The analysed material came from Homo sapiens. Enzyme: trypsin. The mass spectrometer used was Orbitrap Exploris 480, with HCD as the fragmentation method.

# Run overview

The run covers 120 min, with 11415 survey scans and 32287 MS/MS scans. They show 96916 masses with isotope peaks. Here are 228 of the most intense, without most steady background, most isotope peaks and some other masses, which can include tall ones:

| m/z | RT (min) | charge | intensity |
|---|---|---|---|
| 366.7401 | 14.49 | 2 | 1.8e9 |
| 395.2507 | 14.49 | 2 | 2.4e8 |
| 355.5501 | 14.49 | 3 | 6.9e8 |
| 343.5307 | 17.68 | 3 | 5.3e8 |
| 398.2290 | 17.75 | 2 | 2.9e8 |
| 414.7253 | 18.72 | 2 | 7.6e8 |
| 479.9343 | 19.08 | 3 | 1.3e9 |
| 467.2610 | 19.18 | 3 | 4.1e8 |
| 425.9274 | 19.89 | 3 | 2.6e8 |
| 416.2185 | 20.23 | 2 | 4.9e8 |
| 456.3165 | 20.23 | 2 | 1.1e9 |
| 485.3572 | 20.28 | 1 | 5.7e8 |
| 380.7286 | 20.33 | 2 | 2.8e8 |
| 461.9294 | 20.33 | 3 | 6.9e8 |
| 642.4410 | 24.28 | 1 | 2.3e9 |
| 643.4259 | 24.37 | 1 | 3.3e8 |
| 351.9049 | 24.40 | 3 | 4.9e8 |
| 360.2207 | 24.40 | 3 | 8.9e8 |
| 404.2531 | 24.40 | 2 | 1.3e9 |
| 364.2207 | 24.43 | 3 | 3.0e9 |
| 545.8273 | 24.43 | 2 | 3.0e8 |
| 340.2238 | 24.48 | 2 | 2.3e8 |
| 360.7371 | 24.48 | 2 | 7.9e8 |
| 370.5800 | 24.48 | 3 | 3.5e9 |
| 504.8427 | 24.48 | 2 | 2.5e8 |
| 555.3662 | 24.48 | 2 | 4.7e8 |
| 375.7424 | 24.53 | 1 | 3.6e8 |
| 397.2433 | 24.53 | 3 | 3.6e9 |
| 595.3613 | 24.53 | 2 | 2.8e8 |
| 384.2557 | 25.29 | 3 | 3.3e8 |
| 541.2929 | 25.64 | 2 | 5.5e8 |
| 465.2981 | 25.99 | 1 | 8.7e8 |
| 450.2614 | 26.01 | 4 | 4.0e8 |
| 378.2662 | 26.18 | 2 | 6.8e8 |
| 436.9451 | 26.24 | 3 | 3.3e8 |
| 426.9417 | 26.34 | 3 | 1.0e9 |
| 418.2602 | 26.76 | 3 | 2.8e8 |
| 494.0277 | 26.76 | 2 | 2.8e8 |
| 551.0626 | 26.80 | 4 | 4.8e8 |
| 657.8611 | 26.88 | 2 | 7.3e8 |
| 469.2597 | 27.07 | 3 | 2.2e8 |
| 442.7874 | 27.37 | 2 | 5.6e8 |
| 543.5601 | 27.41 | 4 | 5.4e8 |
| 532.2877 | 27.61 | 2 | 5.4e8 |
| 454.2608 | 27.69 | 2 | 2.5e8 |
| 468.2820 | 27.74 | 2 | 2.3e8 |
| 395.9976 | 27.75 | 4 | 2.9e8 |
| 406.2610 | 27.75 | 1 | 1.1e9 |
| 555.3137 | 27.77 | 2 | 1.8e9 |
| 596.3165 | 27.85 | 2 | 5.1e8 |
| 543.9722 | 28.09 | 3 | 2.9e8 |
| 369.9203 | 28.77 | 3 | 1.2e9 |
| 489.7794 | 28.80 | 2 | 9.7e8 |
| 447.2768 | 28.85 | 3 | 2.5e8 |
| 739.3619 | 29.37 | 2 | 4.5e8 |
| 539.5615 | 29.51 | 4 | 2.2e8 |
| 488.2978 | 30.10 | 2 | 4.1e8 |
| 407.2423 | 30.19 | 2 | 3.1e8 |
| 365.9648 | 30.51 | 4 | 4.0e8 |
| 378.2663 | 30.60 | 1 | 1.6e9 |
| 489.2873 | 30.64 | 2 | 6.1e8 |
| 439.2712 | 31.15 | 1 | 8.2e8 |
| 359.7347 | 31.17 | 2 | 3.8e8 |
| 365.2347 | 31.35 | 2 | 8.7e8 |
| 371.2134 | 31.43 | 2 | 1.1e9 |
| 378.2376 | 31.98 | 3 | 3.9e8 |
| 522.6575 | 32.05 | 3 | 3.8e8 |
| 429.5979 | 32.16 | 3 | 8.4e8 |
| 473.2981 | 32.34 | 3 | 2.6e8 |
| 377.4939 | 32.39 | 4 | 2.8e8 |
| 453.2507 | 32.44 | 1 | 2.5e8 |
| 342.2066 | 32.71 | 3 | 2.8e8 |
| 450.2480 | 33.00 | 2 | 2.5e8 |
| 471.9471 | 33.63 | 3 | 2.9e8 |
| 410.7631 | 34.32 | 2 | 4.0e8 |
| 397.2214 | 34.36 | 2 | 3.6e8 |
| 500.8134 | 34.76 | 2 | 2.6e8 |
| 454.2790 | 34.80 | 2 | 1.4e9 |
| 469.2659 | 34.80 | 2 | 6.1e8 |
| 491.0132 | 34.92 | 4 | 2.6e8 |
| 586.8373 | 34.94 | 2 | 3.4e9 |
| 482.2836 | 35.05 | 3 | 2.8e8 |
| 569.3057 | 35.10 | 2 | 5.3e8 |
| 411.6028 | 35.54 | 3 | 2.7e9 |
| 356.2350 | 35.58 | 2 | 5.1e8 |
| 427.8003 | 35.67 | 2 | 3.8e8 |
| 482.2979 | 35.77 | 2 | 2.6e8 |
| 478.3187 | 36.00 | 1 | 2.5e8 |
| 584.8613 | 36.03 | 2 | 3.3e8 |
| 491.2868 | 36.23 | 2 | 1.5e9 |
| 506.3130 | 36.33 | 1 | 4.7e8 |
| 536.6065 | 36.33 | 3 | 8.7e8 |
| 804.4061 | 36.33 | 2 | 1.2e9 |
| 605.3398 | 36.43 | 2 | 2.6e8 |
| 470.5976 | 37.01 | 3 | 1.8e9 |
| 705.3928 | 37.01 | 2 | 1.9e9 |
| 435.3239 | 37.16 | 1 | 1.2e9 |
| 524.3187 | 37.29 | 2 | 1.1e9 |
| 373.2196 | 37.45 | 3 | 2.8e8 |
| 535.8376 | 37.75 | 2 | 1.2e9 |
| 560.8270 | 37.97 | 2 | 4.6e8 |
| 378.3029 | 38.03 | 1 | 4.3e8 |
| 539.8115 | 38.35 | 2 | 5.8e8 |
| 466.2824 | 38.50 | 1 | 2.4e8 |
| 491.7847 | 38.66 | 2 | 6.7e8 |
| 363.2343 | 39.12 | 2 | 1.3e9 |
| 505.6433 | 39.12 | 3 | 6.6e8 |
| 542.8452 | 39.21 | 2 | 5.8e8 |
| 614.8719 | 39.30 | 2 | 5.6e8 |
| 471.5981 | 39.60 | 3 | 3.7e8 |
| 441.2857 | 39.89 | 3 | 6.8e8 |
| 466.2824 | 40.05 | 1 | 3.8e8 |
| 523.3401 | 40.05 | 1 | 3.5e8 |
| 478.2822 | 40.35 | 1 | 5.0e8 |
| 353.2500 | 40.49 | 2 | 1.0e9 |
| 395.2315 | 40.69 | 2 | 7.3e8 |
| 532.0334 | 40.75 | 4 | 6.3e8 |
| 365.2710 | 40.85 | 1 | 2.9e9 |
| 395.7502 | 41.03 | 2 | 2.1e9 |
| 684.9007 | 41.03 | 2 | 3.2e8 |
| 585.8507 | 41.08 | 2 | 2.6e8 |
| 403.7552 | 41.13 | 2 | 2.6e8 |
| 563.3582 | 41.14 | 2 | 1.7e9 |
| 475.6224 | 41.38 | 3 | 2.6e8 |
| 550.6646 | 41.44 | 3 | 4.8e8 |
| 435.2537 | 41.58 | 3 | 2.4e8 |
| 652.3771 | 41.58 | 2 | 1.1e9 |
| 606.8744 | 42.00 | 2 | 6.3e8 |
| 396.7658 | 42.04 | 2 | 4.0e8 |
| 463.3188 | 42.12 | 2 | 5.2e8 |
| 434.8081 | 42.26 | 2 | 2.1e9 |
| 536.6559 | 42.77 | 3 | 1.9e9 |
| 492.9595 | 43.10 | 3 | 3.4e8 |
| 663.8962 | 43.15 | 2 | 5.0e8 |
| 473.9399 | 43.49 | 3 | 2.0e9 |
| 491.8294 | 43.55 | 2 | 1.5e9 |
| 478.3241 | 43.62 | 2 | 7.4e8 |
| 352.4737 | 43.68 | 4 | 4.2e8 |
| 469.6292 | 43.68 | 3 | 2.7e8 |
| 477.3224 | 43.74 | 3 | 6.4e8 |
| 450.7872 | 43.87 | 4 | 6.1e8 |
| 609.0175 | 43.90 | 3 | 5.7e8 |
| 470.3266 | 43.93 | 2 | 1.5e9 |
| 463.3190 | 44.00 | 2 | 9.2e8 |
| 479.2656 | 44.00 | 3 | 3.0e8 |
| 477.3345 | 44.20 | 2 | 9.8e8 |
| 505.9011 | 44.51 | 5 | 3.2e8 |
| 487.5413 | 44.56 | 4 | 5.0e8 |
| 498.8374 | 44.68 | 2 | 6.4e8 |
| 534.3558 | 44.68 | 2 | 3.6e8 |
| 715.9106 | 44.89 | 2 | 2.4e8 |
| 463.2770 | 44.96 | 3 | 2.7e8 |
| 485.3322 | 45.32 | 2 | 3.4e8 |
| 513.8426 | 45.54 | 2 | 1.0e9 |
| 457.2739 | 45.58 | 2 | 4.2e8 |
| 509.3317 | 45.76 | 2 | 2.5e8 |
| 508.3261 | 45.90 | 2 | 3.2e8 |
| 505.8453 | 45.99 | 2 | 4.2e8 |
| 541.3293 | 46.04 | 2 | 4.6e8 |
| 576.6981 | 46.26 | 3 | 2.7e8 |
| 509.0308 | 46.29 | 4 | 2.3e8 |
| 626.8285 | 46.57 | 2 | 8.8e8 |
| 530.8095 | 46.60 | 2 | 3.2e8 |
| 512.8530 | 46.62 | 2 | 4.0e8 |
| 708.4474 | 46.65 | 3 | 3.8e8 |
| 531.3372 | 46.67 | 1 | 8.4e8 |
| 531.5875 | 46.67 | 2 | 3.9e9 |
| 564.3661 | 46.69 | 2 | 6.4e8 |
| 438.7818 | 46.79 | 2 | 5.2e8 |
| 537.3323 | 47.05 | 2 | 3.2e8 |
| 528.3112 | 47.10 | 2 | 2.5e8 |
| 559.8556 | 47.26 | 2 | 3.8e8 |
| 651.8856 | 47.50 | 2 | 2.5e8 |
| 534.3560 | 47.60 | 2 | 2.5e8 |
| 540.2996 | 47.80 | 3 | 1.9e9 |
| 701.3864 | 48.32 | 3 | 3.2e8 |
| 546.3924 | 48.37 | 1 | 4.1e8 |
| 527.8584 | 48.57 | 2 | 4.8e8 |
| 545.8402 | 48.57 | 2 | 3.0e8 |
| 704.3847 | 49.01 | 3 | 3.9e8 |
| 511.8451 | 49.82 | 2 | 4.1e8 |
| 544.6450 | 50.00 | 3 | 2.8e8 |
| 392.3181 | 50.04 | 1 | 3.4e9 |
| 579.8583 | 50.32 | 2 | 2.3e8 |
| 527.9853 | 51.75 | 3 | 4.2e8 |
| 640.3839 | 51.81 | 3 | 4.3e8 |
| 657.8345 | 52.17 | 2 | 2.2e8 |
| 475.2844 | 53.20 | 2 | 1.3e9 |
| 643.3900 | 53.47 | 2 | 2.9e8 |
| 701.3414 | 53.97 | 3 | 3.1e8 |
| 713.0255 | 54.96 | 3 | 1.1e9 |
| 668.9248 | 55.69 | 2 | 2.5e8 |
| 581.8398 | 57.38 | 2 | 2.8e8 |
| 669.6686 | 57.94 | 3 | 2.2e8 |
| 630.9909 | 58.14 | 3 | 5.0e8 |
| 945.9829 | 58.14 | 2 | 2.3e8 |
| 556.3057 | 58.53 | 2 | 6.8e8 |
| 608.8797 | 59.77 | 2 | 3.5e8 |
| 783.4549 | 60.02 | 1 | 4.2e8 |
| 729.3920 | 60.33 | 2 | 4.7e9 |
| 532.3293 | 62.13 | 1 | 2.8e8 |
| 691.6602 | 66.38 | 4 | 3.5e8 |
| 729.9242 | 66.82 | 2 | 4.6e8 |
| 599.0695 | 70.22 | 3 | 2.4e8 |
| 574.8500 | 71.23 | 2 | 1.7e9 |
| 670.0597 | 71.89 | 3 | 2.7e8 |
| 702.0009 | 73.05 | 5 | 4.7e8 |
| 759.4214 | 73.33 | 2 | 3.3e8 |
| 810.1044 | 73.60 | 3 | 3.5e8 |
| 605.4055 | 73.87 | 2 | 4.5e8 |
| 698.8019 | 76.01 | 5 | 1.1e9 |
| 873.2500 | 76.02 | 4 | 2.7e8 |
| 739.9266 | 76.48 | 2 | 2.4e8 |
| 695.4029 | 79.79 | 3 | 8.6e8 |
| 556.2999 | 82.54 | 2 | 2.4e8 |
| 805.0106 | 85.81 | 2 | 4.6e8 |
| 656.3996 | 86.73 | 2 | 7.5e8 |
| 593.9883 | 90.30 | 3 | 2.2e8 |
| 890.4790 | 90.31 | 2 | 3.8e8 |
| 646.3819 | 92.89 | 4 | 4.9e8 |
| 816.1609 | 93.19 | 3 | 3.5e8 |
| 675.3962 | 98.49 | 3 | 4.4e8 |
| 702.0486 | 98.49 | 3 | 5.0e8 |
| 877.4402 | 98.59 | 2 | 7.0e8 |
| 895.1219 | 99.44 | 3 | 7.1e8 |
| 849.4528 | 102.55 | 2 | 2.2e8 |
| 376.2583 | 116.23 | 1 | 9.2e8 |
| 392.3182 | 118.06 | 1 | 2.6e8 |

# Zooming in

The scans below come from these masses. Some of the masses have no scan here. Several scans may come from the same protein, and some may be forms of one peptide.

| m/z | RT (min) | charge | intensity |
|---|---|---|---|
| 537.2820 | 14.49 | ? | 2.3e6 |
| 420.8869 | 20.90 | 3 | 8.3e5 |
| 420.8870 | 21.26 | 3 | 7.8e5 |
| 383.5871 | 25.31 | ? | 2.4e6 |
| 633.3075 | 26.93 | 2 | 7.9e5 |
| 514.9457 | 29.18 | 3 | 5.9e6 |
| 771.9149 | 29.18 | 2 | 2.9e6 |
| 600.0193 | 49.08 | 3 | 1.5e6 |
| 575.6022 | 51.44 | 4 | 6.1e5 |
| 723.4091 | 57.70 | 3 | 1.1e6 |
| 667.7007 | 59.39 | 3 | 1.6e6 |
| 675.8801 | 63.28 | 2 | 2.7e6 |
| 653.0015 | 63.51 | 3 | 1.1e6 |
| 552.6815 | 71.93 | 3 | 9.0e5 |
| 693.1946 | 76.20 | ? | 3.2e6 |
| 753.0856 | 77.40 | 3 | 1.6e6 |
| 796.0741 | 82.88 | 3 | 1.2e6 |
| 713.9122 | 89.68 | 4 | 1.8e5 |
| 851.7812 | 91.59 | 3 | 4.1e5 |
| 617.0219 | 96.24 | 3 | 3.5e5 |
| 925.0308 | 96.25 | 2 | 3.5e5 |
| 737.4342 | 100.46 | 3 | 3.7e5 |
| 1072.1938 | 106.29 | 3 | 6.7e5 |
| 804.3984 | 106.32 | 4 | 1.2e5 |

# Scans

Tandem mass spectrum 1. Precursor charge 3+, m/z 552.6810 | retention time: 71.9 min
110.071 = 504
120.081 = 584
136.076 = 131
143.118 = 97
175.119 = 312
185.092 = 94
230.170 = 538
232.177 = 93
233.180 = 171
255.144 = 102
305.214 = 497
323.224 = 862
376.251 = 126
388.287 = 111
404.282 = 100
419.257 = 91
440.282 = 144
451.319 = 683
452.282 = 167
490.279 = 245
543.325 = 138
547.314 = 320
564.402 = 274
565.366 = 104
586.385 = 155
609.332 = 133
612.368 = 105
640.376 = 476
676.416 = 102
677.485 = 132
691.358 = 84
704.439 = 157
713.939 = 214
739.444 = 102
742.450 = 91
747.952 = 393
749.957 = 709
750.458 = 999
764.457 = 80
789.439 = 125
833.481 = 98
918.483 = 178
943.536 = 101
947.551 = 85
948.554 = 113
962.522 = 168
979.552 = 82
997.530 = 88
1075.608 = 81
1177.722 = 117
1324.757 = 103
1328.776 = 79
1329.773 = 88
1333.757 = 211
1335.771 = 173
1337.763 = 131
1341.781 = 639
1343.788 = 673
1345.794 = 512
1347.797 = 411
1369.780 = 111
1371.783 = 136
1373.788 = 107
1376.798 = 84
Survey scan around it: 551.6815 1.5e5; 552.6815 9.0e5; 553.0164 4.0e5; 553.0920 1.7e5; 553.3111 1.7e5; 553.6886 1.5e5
Marked peaks: 120.081 is immonium F; 305.214 is intact tag; 451.319 is y1; 452.282 is b1; 490.279 is b5++; 564.402 is y2; 565.366 is b2; 677.485 is y3; 704.439 is b3-NH3; 833.481 is b4-NH3; 962.522 is b5-NH3; 979.552 is b5; 1075.608 is b6-NH3
Hits: {"[+304.2071]-FIRQ[+0.9840]EIIK[+304.2071]": "99%"}

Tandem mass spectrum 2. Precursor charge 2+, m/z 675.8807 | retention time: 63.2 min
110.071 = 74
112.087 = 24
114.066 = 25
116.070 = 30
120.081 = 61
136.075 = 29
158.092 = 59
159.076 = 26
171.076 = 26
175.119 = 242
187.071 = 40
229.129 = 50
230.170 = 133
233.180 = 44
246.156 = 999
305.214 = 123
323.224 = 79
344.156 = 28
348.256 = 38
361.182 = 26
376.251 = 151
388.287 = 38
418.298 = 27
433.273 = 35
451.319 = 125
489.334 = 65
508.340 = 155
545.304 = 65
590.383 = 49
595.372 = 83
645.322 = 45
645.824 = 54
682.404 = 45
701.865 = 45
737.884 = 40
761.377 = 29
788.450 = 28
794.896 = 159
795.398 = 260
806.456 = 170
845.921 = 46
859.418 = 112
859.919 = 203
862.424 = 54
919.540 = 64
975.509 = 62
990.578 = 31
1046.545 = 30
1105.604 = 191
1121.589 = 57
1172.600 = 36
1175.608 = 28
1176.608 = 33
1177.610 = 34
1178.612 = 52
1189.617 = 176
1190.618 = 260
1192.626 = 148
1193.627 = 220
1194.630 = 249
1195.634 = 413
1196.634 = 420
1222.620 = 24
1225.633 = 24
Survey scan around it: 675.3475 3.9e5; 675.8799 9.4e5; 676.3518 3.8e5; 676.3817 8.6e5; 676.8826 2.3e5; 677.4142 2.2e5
Marked peaks: 112.087 is immonium R-NH3; 158.092 is y1-NH3; 175.119 is y1; 229.129 is y2-NH3; 246.156 is y2; 305.214 is intact tag; 344.156 is y3-NH3; 348.256 is a1; 361.182 is y3; 376.251 is b1; 489.334 is b2; 545.304 is y5; 590.383 is b3; 761.377 is y7; 788.450 is b5-H2O; 806.456 is b5; 862.424 is y8; 919.540 is b6; 975.509 is y9; 990.578 is b7; 1105.604 is b8
Hits: {"[+304.2071]-ALTSELAN[+0.9840]AR": "99%"}

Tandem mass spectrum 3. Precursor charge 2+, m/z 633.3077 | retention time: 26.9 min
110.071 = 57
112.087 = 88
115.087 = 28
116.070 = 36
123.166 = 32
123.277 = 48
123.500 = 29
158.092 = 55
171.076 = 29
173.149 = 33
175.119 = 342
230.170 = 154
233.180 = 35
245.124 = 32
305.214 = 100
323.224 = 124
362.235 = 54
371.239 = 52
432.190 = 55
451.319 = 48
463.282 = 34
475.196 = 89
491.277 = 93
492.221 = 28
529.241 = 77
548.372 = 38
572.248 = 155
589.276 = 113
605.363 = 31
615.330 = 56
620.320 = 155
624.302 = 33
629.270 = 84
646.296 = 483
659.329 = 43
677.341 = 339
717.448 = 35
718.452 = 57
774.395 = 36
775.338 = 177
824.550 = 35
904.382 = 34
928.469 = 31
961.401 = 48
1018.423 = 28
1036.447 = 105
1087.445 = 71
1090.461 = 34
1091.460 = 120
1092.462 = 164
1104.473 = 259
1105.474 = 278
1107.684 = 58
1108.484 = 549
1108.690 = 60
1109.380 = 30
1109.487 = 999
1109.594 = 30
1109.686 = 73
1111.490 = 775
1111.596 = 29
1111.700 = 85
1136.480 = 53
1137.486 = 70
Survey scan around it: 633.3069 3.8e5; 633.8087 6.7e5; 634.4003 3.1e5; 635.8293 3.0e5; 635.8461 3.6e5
Marked peaks: 112.087 is immonium R-NH3; 158.092 is y1-NH3; 175.119 is y1; 305.214 is intact tag; 362.235 is b1; 463.282 is a2; 475.196 is y4-NH3; 491.277 is b2; 492.221 is y4; 572.248 is y5-NH3; 589.276 is y5; 620.320 is b3; 624.302 is precursor-H2O++; 629.270 is y6-NH3; 646.296 is y6; 659.329 is b4-H2O; 677.341 is b4; 774.395 is b5; 775.338 is y7; 904.382 is y8; 928.469 is b7
Hits: {"[+304.2071]-GEEGPPGM[+31.9898]R": "90%"}

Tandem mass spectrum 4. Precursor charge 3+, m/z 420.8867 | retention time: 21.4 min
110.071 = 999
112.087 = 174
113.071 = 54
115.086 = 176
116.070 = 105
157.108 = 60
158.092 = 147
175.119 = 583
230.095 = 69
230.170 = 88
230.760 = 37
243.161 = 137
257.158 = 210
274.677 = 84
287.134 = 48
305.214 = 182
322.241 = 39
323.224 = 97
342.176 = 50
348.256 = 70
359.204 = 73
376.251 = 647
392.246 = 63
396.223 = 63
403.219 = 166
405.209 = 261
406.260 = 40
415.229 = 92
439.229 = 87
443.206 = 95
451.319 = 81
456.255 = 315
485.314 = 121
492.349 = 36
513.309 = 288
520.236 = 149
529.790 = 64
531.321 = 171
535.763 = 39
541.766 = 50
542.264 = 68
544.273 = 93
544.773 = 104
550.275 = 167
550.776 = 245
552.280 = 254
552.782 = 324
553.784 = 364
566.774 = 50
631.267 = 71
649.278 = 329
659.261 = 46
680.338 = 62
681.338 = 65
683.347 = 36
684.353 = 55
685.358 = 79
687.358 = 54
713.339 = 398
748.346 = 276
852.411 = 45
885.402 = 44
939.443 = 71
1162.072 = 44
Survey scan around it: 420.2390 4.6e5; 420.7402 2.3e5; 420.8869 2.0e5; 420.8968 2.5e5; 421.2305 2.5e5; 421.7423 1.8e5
Marked peaks: 110.071 is immonium H; 112.087 is immonium R-NH3; 157.108 is y1-H2O; 158.092 is y1-NH3; 175.119 is y1; 257.158 is b2++; 287.134 is y2-NH3; 305.214 is intact tag; 348.256 is a1; 376.251 is b1; 405.209 is y3; 443.206 is y7++; 485.314 is a2; 513.309 is b2; 520.236 is y4; 631.267 is y5-H2O; 649.278 is y5; 748.346 is y6; 885.402 is y7
Hits: {"[+304.2071]-AHVEN[+0.9840]TER": "99%"}

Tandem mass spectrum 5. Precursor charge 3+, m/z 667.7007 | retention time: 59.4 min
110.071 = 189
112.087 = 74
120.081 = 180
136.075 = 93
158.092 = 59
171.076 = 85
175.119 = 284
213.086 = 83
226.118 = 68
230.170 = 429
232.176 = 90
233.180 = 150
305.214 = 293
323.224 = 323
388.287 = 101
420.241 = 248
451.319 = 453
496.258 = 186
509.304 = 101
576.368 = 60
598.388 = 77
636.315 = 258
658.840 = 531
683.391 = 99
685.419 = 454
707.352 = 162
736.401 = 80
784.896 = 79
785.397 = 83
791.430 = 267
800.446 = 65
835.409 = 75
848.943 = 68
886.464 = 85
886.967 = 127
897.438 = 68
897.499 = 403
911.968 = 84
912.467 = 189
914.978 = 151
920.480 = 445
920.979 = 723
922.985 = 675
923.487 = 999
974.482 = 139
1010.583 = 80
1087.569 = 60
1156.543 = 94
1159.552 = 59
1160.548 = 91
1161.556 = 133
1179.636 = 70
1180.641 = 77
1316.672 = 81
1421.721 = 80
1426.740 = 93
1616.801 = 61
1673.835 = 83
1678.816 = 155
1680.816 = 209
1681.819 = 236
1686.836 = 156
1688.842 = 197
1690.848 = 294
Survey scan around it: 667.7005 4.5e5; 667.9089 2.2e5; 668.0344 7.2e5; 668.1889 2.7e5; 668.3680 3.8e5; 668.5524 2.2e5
Marked peaks: 112.087 is immonium R-NH3; 120.081 is immonium F; 305.214 is intact tag; 420.241 is b1; 451.319 is y1; 496.258 is b6++; 598.388 is y2; 636.315 is b3; 658.840 is b9++; 683.391 is y9++; 685.419 is y3; 707.352 is b4; 791.430 is y11++; 800.446 is y4; 835.409 is b5; 897.499 is y5; 974.482 is b6-NH3; 1010.583 is y6; 1087.569 is b7-NH3; 1316.672 is b9
Hits: {"[+304.2071]-DSEAQRLPDSFK[+304.2071]": "99%"}

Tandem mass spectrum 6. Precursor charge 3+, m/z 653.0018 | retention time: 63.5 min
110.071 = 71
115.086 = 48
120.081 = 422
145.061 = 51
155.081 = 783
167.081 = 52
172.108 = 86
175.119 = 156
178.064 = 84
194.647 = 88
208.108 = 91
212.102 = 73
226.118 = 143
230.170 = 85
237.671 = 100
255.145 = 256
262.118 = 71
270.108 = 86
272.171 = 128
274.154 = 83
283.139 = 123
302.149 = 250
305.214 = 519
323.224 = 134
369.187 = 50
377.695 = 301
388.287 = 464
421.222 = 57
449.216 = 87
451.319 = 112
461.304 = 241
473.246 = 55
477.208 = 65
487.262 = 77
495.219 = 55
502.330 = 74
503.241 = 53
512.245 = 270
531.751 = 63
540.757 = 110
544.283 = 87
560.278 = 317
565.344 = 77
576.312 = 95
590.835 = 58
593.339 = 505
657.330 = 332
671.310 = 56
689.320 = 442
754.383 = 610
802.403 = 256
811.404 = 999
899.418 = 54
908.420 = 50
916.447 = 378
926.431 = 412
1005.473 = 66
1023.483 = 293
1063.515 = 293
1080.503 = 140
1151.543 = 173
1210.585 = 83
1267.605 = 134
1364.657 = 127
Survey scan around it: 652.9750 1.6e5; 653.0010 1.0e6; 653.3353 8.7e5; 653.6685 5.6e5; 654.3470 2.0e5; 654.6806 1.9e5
Marked peaks: 120.081 is immonium F; 175.119 is y1; 255.145 is y2-NH3; 272.171 is y2; 302.149 is int PGF; 305.214 is intact tag; 369.187 is y3-NH3; 449.216 is int PGFF; 473.246 is y4; 560.278 is y5; 565.344 is a2; 576.312 is b2-NH3; 593.339 is b2; 671.310 is y6-H2O; 689.320 is y6; 802.403 is y7; 899.418 is y8-NH3; 916.447 is y8; 1063.515 is y9; 1210.585 is y10; 1267.605 is y11; 1364.657 is y12
Hits: {"C[+57.0215]K[+304.2071]PGFFNLESSNPR": "99%"}

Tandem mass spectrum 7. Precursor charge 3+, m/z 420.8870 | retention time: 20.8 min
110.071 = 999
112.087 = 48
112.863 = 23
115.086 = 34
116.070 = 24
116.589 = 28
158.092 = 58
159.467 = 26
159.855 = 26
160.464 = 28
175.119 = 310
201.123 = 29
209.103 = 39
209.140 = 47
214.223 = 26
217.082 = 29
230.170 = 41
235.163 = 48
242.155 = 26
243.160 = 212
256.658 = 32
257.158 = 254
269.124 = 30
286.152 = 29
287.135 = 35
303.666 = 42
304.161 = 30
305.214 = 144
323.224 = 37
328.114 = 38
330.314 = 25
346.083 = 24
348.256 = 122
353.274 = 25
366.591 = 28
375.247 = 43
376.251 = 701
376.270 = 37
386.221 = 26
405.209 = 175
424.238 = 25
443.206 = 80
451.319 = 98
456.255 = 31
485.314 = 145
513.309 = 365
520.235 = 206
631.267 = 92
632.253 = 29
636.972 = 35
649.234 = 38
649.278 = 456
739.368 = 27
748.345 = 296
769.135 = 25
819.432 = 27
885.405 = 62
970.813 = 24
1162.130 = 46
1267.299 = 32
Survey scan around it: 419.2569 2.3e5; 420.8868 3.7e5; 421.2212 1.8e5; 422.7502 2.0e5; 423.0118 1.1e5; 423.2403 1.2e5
The same precursor as scan 4. The peaks in common include that scan's b2++, y1, y3, y4, y5, y6, y7 and y7++.
Marked peaks: 110.071 is immonium H; 112.087 is immonium R-NH3; 158.092 is y1-NH3; 175.119 is y1; 217.082 is int N[+0.9840]T; 257.158 is b2++; 286.152 is y2-H2O; 287.135 is y2-NH3; 304.161 is y2; 305.214 is intact tag; 348.256 is a1; 376.251 is b1; 405.209 is y3; 443.206 is y7++; 485.314 is a2; 513.309 is b2; 520.235 is y4; 631.267 is y5-H2O; 632.253 is y5-NH3; 649.278 is y5; 748.345 is y6; 885.405 is y7
Hits: {"[+304.2071]-AHVEN[+0.9840]TER": "99%"}

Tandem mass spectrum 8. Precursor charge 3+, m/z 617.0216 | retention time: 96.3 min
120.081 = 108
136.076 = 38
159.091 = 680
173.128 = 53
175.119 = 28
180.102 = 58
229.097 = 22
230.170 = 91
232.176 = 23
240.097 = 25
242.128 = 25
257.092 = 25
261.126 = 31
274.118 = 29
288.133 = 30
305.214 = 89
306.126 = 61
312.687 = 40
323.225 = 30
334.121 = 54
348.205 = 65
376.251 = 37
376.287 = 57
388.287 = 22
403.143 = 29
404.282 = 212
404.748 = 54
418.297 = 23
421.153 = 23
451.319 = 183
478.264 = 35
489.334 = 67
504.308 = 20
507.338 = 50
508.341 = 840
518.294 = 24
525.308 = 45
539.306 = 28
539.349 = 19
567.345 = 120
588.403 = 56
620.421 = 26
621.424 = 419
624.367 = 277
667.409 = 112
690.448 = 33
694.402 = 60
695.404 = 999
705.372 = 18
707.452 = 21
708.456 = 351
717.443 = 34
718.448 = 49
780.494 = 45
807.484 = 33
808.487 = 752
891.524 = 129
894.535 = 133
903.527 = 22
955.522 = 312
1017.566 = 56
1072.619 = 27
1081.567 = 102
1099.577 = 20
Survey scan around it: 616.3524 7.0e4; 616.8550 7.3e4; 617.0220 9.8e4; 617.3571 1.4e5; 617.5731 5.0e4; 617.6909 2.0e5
Marked peaks: 136.076 is immonium Y; 159.091 is immonium W; 261.126 is int LM[+15.9949]; 274.118 is int WS; 305.214 is intact tag; 306.126 is int M[+15.9949]W-CO; 334.121 is int M[+15.9949]W; 376.287 is a1; 403.143 is int M[+15.9949]WS-H2O; 404.282 is b1; 421.153 is int M[+15.9949]WS; 451.319 is y1; 508.341 is y2; 539.349 is a2; 567.345 is b2; 621.424 is y3; 624.367 is b3; 667.409 is a4; 690.448 is y4-H2O; 695.404 is b4; 708.456 is y4; 780.494 is a5; 808.487 is b5; 891.524 is b6-CH4SO; 894.535 is y5; 955.522 is b6
Hits: {"[+304.2071]-VYGALM[+15.9949]WSLGK[+304.2071]": "99%"}

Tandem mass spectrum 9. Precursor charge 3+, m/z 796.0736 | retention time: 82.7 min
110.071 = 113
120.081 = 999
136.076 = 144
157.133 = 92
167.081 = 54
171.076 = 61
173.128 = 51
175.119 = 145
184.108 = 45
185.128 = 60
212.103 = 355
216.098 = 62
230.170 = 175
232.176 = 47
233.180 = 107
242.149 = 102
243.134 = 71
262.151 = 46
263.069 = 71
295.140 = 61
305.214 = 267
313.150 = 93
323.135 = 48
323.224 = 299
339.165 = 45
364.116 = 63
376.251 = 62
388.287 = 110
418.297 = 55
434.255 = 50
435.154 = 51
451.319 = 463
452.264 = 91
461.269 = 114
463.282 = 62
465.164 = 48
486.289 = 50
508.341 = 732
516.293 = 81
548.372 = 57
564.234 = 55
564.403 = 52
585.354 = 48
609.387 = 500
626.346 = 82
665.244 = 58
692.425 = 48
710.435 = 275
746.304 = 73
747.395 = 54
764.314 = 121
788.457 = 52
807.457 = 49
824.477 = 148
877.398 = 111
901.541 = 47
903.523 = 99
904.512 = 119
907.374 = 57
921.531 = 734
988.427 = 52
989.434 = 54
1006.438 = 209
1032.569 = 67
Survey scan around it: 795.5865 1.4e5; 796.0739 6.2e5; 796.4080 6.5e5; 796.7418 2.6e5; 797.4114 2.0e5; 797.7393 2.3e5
Marked peaks: 120.081 is immonium F; 157.133 is int AI-CO; 173.128 is a2; 184.108 is int PN-CO; 185.128 is int AI; 212.103 is int PN; 216.098 is int NT; 242.149 is int IQ; 243.134 is int EL; 263.069 is int M[+15.9949]D; 295.140 is int PNT-H2O; 305.214 is intact tag; 313.150 is int PNT; 364.116 is int TM[+15.9949]D; 435.154 is int TM[+15.9949]DA; 451.319 is y1; 452.264 is y6-H2O++; 461.269 is y6++; 465.164 is int TTM[+15.9949]D; 508.341 is y2; 516.293 is y7-H2O++; 564.234 is b5; 609.387 is y3; 692.425 is y4-H2O; 710.435 is y4; 746.304 is b7-H2O; 764.314 is b7; 807.457 is y5-NH3; 824.477 is y5; 877.398 is b8; 903.523 is y6-H2O; 904.512 is y6-NH3; 921.531 is y6; 988.427 is b9-H2O; 989.434 is b9-H2O isotope; 1006.438 is b9; 1032.569 is y7-NH3
Hits: {"VTTM[+15.9949]DAELEFAIQPNTTGK[+304.2071]": "99%"}

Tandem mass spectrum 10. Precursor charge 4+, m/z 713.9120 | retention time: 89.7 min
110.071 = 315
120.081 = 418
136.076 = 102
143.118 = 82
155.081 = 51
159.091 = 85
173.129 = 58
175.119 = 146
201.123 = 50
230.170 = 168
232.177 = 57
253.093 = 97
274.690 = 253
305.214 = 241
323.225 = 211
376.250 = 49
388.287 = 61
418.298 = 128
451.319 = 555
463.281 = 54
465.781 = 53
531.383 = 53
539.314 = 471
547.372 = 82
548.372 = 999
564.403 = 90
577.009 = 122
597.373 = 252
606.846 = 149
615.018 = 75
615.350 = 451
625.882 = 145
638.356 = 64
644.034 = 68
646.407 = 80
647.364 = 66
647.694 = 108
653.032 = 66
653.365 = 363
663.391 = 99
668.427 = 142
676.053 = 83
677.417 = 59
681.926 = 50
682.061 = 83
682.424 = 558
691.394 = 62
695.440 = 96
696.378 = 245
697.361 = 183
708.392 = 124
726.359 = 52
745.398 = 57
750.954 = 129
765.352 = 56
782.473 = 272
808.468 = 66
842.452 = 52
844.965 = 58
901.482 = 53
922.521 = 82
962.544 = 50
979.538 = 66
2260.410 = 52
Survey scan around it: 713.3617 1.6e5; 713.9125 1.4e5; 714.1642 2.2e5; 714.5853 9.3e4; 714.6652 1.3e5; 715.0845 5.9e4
Marked peaks: 110.071 is immonium H; 120.081 is immonium F; 173.129 is int IS-CO; 201.123 is int IS; 253.093 is int HD; 274.690 is y2++; 305.214 is intact tag; 418.298 is b1; 451.319 is y1; 531.383 is b2; 539.314 is b9+++; 548.372 is y2; 577.009 is b10+++; 597.373 is b5++; 615.350 is b11+++; 625.882 is b6++; 646.407 is b3; 653.365 is b12+++; 682.424 is b7++; 695.440 is y3; 745.398 is y10++; 750.954 is b8++; 782.473 is y4; 808.468 is b9++; 922.521 is b11++; 979.538 is b12++
Hits: {"[+304.2071]-IIDK[+304.2071]N[+0.9840]GIHDLDNISFPK[+304.2071]": "99%"}

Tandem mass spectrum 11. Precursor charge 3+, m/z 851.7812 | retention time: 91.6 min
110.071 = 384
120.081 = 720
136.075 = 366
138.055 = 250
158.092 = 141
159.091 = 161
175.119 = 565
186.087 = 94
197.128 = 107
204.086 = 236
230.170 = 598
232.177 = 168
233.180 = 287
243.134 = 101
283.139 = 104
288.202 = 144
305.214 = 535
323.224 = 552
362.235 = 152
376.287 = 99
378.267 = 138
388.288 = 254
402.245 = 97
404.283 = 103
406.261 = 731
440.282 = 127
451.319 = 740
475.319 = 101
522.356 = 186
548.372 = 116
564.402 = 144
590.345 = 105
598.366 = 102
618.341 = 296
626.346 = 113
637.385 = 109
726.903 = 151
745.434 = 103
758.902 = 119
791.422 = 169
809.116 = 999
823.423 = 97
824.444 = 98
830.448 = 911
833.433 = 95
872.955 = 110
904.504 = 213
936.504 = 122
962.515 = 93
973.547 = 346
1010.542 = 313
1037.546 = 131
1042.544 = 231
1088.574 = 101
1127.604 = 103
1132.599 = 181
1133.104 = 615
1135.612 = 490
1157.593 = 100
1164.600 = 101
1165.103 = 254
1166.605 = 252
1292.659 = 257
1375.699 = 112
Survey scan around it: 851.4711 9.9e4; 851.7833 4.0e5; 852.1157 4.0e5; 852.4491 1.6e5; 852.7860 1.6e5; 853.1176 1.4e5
Marked peaks: 120.081 is immonium F; 158.092 is y1-NH3; 175.119 is y1; 288.202 is y2; 305.214 is intact tag; 378.267 is a1; 402.245 is y3; 406.261 is b1; 475.319 is a2; 590.345 is a3; 598.366 is y5-CH4SO; 618.341 is b3; 745.434 is y6-CH4SO; 758.902 is b8++; 823.423 is b9++; 830.448 is precursor-CH4SO+++; 872.955 is b10++; 973.547 is y8-CH4SO; 1037.546 is y8; 1088.574 is y9-CH4SO; 1292.659 is y11-CH4SO
Hits: {"[+304.2071]-TPDK[+304.2071]M[+15.9949]GFDEVFM[+15.9949]INLR": "99%"}

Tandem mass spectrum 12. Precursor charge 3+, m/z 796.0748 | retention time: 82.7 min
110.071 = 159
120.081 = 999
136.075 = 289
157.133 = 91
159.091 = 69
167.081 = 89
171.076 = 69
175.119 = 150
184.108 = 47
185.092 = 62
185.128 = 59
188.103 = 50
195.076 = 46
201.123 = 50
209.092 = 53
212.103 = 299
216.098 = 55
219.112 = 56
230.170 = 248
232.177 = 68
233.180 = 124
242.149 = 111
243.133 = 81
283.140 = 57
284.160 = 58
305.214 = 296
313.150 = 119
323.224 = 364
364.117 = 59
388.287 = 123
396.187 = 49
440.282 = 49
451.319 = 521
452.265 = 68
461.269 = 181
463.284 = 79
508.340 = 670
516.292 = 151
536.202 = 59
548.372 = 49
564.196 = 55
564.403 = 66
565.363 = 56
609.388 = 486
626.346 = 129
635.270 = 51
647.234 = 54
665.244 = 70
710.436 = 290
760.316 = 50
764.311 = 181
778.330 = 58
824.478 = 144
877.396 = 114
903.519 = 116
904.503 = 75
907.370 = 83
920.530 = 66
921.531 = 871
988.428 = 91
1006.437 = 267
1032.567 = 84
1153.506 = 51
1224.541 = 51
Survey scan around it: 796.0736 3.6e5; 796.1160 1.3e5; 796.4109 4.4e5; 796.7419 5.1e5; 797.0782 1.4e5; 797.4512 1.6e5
The same precursor as scan 9 and at about the same time. Recurring here: scan 9's b9, y1, y2, y3, y4, y5, y6 and y6++.
Marked peaks: 120.081 is immonium F; 157.133 is int AI-CO; 184.108 is int PN-CO; 185.128 is int AI; 188.103 is int NT-CO; 201.123 is b2; 212.103 is int PN; 216.098 is int NT; 219.112 is int FA; 242.149 is int IQ; 243.133 is int EL; 284.160 is b3-H2O; 305.214 is intact tag; 313.150 is int PNT; 364.117 is int TM[+15.9949]D; 451.319 is y1; 452.265 is y6-H2O++; 461.269 is y6++; 508.340 is y2; 516.292 is y7-H2O++; 609.388 is y3; 635.270 is b6; 710.436 is y4; 764.311 is b7; 824.478 is y5; 877.396 is b8; 903.519 is y6-H2O; 904.503 is y6-NH3; 921.531 is y6; 988.428 is b9-H2O; 1006.437 is b9; 1032.567 is y7-NH3; 1153.506 is b10; 1224.541 is b11
Hits: {"VTTM[+15.9949]DAELEFAIQPNTTGK[+304.2071]": "99%"}

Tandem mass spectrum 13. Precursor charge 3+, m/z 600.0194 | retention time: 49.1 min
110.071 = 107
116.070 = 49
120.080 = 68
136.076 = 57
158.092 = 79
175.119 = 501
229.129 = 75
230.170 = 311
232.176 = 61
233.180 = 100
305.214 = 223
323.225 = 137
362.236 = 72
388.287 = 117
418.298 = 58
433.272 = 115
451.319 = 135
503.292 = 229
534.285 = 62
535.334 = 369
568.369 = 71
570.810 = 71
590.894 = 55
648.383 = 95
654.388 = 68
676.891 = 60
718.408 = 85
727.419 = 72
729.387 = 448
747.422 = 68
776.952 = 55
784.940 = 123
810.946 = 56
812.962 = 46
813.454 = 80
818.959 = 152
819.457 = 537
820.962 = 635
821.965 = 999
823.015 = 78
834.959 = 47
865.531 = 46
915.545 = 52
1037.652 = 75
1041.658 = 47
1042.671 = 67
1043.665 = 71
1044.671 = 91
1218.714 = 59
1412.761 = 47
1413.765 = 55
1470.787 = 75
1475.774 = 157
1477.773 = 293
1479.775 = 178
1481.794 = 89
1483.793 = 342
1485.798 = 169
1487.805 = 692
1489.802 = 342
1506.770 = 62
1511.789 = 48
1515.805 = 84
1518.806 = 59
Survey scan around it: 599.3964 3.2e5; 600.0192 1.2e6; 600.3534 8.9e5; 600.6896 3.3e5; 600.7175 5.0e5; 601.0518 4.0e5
Marked peaks: 120.080 is immonium F; 158.092 is y1-NH3; 175.119 is y1; 229.129 is y2-NH3; 305.214 is intact tag; 362.236 is b1; 433.272 is b2; 503.292 is y5; 535.334 is b5++; 648.383 is b7++; 676.891 is b8++; 718.408 is b9-H2O++; 727.419 is b9++; 729.387 is y7; 776.952 is b10++; 1218.714 is y9
Hits: {"[+304.2071]-GAFGK[+304.2071]PQ[+0.9840]GTVAR": "98%"}

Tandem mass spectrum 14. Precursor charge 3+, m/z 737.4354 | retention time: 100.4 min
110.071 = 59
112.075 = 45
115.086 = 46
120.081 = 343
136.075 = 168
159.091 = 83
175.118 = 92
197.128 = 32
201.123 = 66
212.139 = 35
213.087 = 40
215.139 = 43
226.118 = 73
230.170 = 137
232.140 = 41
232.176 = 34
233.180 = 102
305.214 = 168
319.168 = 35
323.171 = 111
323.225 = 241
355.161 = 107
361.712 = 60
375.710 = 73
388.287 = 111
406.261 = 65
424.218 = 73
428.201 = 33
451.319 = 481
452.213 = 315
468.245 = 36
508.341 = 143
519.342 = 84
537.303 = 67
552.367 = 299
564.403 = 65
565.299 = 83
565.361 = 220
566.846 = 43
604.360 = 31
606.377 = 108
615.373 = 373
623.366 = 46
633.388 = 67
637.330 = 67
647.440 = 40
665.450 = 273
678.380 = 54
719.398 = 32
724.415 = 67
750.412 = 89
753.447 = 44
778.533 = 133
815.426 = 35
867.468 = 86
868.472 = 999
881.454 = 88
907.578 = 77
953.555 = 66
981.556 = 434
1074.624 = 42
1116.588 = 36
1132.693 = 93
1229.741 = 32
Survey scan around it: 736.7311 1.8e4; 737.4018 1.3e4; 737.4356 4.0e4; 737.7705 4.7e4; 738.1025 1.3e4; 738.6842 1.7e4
Marked peaks: 120.081 is immonium F; 197.128 is int LT-H2O; 201.123 is int IS; 215.139 is int LT; 226.118 is int PQ; 305.214 is intact tag; 323.171 is int PPQ; 355.161 is int PQE; 406.261 is b1; 451.319 is y1; 452.213 is int PPQE; 468.245 is int PQEI; 519.342 is b2; 552.367 is y2; 565.299 is int PPQEI; 566.846 is y7++; 606.377 is b3; 615.373 is y8++; 647.440 is y3-H2O; 665.450 is y3; 678.380 is int PPQEIL; 753.447 is b4; 778.533 is y4; 868.472 is b5; 907.578 is y5; 953.555 is a6; 981.556 is b6; 1132.693 is y7; 1229.741 is y8
Hits: {"[+304.2071]-TISFDIPPQEILTK[+304.2071]": "99%"}

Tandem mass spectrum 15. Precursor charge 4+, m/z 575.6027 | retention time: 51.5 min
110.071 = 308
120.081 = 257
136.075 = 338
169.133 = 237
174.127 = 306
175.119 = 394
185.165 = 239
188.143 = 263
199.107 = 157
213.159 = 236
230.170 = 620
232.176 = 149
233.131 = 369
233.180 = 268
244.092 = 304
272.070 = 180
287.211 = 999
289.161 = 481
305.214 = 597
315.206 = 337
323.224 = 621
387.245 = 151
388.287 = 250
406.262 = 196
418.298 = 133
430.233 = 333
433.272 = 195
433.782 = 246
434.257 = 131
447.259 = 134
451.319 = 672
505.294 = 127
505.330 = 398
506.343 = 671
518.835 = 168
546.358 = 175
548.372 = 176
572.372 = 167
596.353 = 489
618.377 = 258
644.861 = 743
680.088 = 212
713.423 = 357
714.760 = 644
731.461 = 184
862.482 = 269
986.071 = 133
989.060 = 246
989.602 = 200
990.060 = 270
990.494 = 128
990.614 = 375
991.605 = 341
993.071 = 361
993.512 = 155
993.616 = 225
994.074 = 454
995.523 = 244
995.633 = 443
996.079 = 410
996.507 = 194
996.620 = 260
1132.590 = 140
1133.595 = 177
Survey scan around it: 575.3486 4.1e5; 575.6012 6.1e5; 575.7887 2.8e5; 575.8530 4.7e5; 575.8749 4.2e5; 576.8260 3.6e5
Marked peaks: 305.214 is intact tag; 406.262 is a1; 434.257 is b1; 451.319 is y1; 505.294 is b2; 506.343 is y3++; 618.377 is b3; 644.861 is b9++; 731.461 is b4
Hits: {"[+304.2071]-EALLQASRDQK[+304.2071]K[+304.2071]": "90%"}

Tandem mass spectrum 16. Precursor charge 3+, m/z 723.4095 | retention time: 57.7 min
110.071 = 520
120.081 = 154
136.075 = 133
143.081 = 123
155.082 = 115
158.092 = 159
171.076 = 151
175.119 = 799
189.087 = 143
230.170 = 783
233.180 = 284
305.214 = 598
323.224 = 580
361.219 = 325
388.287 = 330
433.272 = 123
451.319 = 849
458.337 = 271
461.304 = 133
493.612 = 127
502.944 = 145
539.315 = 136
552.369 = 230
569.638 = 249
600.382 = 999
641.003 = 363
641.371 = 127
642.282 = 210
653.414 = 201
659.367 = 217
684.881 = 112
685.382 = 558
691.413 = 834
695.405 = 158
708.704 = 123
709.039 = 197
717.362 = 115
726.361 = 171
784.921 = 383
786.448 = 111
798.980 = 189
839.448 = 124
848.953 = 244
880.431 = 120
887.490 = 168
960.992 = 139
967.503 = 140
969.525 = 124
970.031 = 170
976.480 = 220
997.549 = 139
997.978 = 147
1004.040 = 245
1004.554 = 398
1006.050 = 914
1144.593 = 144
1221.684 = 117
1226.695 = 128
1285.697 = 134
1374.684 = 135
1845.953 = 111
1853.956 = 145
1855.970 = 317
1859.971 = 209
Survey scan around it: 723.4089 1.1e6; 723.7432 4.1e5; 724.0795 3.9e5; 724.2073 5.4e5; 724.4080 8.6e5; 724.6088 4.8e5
Marked peaks: 158.092 is y1-NH3; 175.119 is y1; 305.214 is intact tag; 600.382 is y5; 641.371 is b6++; 784.921 is b9++; 786.448 is y7; 848.953 is b10++; 887.490 is y8; 997.549 is b13++; 1144.593 is y10; 1374.684 is y12
Hits: {"[+304.2071]-GK[+304.2071]TEQQ[+0.9840]TADQLLAR": "60%", "[+304.2071]-GK[+304.2071]TEQ[+0.9840]QTADQLLAR": "40%"}

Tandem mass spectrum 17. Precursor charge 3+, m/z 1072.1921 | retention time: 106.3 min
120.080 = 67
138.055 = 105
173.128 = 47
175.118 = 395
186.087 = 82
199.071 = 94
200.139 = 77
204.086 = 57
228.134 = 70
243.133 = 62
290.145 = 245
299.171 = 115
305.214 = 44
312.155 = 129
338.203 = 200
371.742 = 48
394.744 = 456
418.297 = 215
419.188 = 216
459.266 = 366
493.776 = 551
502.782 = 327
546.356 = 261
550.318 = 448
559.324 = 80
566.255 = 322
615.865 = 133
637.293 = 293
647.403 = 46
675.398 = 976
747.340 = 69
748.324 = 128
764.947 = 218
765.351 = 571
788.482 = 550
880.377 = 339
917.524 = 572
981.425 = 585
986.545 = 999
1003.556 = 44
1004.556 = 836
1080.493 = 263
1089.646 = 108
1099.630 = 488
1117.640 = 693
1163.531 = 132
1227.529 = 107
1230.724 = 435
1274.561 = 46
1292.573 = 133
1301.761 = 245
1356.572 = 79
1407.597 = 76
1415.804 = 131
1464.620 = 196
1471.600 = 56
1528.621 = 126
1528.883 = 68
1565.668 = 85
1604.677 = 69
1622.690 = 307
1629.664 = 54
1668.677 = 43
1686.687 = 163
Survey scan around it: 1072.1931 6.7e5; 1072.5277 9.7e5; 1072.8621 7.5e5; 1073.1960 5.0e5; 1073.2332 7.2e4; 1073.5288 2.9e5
Marked peaks: 120.080 is immonium F; 175.118 is y1; 186.087 is int AN; 200.139 is int NL-CO; 228.134 is int NL; 243.133 is int EL; 290.145 is y2; 299.171 is int IAN; 305.214 is intact tag; 418.297 is b1; 419.188 is y3; 546.356 is b2; 566.255 is y4; 637.293 is y5; 647.403 is a3; 675.398 is b3; 747.340 is y6-H2O; 748.324 is y6-NH3; 765.351 is y6; 788.482 is b4; 880.377 is y7; 917.524 is b5; 981.425 is y8; 986.545 is b6-H2O; 1004.556 is b6; 1080.493 is y9; 1089.646 is a7; 1099.630 is b7-H2O; 1117.640 is b7; 1163.531 is y10-CH4SO; 1227.529 is y10; 1230.724 is b8; 1292.573 is y11-CH4SO; 1301.761 is b9; 1356.572 is y11; 1407.597 is y12-CH4SO; 1415.804 is b10; 1464.620 is y13-CH4SO; 1471.600 is y12; 1528.621 is y13; 1528.883 is b11; 1565.668 is y14-CH4SO; 1622.690 is y15-CH4SO; 1629.664 is y14; 1668.677 is y15-H2O; 1686.687 is y15
Hits: {"[+304.2071]-LQELESLIANLGTGDEM[+15.9949]VTDQAFEDR": "99%"}

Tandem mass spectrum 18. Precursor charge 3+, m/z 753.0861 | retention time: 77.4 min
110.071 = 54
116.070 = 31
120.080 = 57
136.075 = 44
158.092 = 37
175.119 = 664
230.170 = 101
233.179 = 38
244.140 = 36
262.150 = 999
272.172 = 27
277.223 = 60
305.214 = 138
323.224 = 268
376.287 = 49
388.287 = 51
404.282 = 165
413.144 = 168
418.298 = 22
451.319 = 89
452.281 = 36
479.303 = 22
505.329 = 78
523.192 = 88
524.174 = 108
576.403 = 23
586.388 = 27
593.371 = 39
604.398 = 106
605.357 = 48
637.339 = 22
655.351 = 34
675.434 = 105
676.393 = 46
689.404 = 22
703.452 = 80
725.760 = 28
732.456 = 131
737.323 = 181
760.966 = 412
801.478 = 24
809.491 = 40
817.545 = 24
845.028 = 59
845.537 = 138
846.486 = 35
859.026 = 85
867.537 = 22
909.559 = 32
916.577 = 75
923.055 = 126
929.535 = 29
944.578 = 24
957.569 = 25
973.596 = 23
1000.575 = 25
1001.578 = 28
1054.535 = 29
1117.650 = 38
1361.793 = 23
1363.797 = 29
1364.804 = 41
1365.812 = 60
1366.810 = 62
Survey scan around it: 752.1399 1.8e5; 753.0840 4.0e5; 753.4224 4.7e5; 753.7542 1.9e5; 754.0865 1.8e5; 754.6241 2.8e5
Marked peaks: 158.092 is y1-NH3; 175.119 is y1; 244.140 is y2-H2O; 262.150 is y2; 305.214 is intact tag; 376.287 is a1; 404.282 is b1; 413.144 is y3; 505.329 is b2; 523.192 is y4-H2O; 524.174 is y4-NH3; 576.403 is a3; 586.388 is b3-H2O; 604.398 is b3; 605.357 is int GK[+304.2071]D; 675.434 is b4; 676.393 is int AGK[+304.2071]D; 703.452 is b9++; 732.456 is b5; 737.323 is y6; 760.966 is b10++; 809.491 is b11++; 817.545 is a6; 845.537 is b6; 859.026 is b12++; 916.577 is b7; 923.055 is b13++; 973.596 is b8
Hits: {"[+304.2071]-VTVAGLAGK[+304.2071]DPVQC[+47.9847]SR": "90%"}

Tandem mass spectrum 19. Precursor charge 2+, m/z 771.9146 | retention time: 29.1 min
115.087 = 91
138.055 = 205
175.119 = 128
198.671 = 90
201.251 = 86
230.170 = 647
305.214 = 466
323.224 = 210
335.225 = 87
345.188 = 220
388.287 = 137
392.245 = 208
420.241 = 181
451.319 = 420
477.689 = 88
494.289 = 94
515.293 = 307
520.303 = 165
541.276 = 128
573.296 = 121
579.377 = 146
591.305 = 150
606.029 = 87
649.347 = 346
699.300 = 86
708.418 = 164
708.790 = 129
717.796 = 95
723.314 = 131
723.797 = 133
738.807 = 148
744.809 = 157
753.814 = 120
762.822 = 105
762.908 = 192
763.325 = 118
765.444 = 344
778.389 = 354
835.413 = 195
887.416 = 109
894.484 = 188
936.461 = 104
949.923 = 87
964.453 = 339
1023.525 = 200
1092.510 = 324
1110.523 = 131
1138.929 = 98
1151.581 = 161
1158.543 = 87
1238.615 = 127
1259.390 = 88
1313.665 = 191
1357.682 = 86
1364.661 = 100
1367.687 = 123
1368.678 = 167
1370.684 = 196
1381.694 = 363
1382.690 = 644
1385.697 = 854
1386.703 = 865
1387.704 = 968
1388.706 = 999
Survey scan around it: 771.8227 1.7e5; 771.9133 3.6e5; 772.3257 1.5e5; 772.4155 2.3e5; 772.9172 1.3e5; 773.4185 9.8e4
Marked peaks: 305.214 is intact tag; 392.245 is b1; 451.319 is y1; 520.303 is b2; 579.377 is y2; 649.347 is b3; 708.418 is y3; 762.908 is precursor-H2O++; 765.444 is y4; 778.389 is b4; 835.413 is b5; 894.484 is y5; 936.461 is a6; 964.453 is b6; 1023.525 is y6; 1092.510 is b7; 1151.581 is y7
Hits: {"[+304.2071]-SQEEGEQK[+304.2071]": "99%"}

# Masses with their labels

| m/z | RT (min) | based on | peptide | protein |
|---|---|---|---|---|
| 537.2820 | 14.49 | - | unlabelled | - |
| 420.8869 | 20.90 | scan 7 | [+304.2071]-AHVEN[+0.9840]TER | LAMC1 |
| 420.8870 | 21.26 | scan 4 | [+304.2071]-AHVEN[+0.9840]TER | LAMC1 |
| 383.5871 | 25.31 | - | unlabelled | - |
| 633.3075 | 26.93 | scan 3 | [+304.2071]-GEEGPPGM[+31.9898]R | COL16A1 |
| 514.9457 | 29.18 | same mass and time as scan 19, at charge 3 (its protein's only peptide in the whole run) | [+304.2071]-SQEEGEQK[+304.2071] | THSD4 (rests on one peptide) |
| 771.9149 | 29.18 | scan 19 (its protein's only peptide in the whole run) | [+304.2071]-SQEEGEQK[+304.2071] | THSD4 (rests on one peptide) |
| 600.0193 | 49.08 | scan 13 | [+304.2071]-GAFGK[+304.2071]PQ[+0.9840]GTVAR | RPL10 (or a close relative) |
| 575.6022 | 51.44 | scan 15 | [+304.2071]-EALLQASRDQK[+304.2071]K[+304.2071] | MSN |
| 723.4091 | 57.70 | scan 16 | [+304.2071]-GK[+304.2071]TEQQ[+0.9840]TADQLLAR (site uncertain) | LAMC1 |
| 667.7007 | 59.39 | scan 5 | [+304.2071]-DSEAQRLPDSFK[+304.2071] | STOM |
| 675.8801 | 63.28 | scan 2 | [+304.2071]-ALTSELAN[+0.9840]AR | MSN |
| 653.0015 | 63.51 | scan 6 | C[+57.0215]K[+304.2071]PGFFNLESSNPR | LAMC1 |
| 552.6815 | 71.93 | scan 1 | [+304.2071]-FIRQ[+0.9840]EIIK[+304.2071] | COL16A1 |
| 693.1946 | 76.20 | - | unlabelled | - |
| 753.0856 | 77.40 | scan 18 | [+304.2071]-VTVAGLAGK[+304.2071]DPVQC[+47.9847]SR | PARK7 |
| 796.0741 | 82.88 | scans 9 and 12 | VTTM[+15.9949]DAELEFAIQPNTTGK[+304.2071] | MSN (or a close relative) |
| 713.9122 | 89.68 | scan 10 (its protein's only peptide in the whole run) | [+304.2071]-IIDK[+304.2071]N[+0.9840]GIHDLDNISFPK[+304.2071] | PSMB2 (rests on one peptide) |
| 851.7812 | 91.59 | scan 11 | [+304.2071]-TPDK[+304.2071]M[+15.9949]GFDEVFM[+15.9949]INLR | COLGALT1 |
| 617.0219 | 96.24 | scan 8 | [+304.2071]-VYGALM[+15.9949]WSLGK[+304.2071] | EHD4 (or a close relative) |
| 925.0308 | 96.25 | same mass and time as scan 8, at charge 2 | [+304.2071]-VYGALM[+15.9949]WSLGK[+304.2071] | EHD4 (or a close relative) |
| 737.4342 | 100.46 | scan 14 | [+304.2071]-TISFDIPPQEILTK[+304.2071] | STOM |
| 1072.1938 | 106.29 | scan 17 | [+304.2071]-LQELESLIANLGTGDEM[+15.9949]VTDQAFEDR | LAMC1 |
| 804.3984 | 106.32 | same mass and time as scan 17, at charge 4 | [+304.2071]-LQELESLIANLGTGDEM[+15.9949]VTDQAFEDR | LAMC1 |

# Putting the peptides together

- Scans 1 and 3: 2 peptides of Collagen alpha-1(XVI) chain (COL16A1, Q07092). These scans cover residues 1033-1041 and 1442-1449 of its 1604 residues.
- Scans 2, 9, 12 and 15: 3 peptides of Moesin (MSN, P26038). These scans cover residues 9-27, 401-412 and 524-533 of its 577 residues. 1 of the peptides could also come from a close relative.
- Scans 4, 6, 7, 16 and 17: 4 peptides of Laminin subunit gamma-1 (LAMC1, P11047). These scans cover residues 477-490, 1049-1074, 1136-1143 and 1328-1341 of its 1609 residues.
- Scans 5 and 14: 2 peptides of Stomatin (STOM, P27105). These scans cover residues 9-20 and 98-111 of its 288 residues.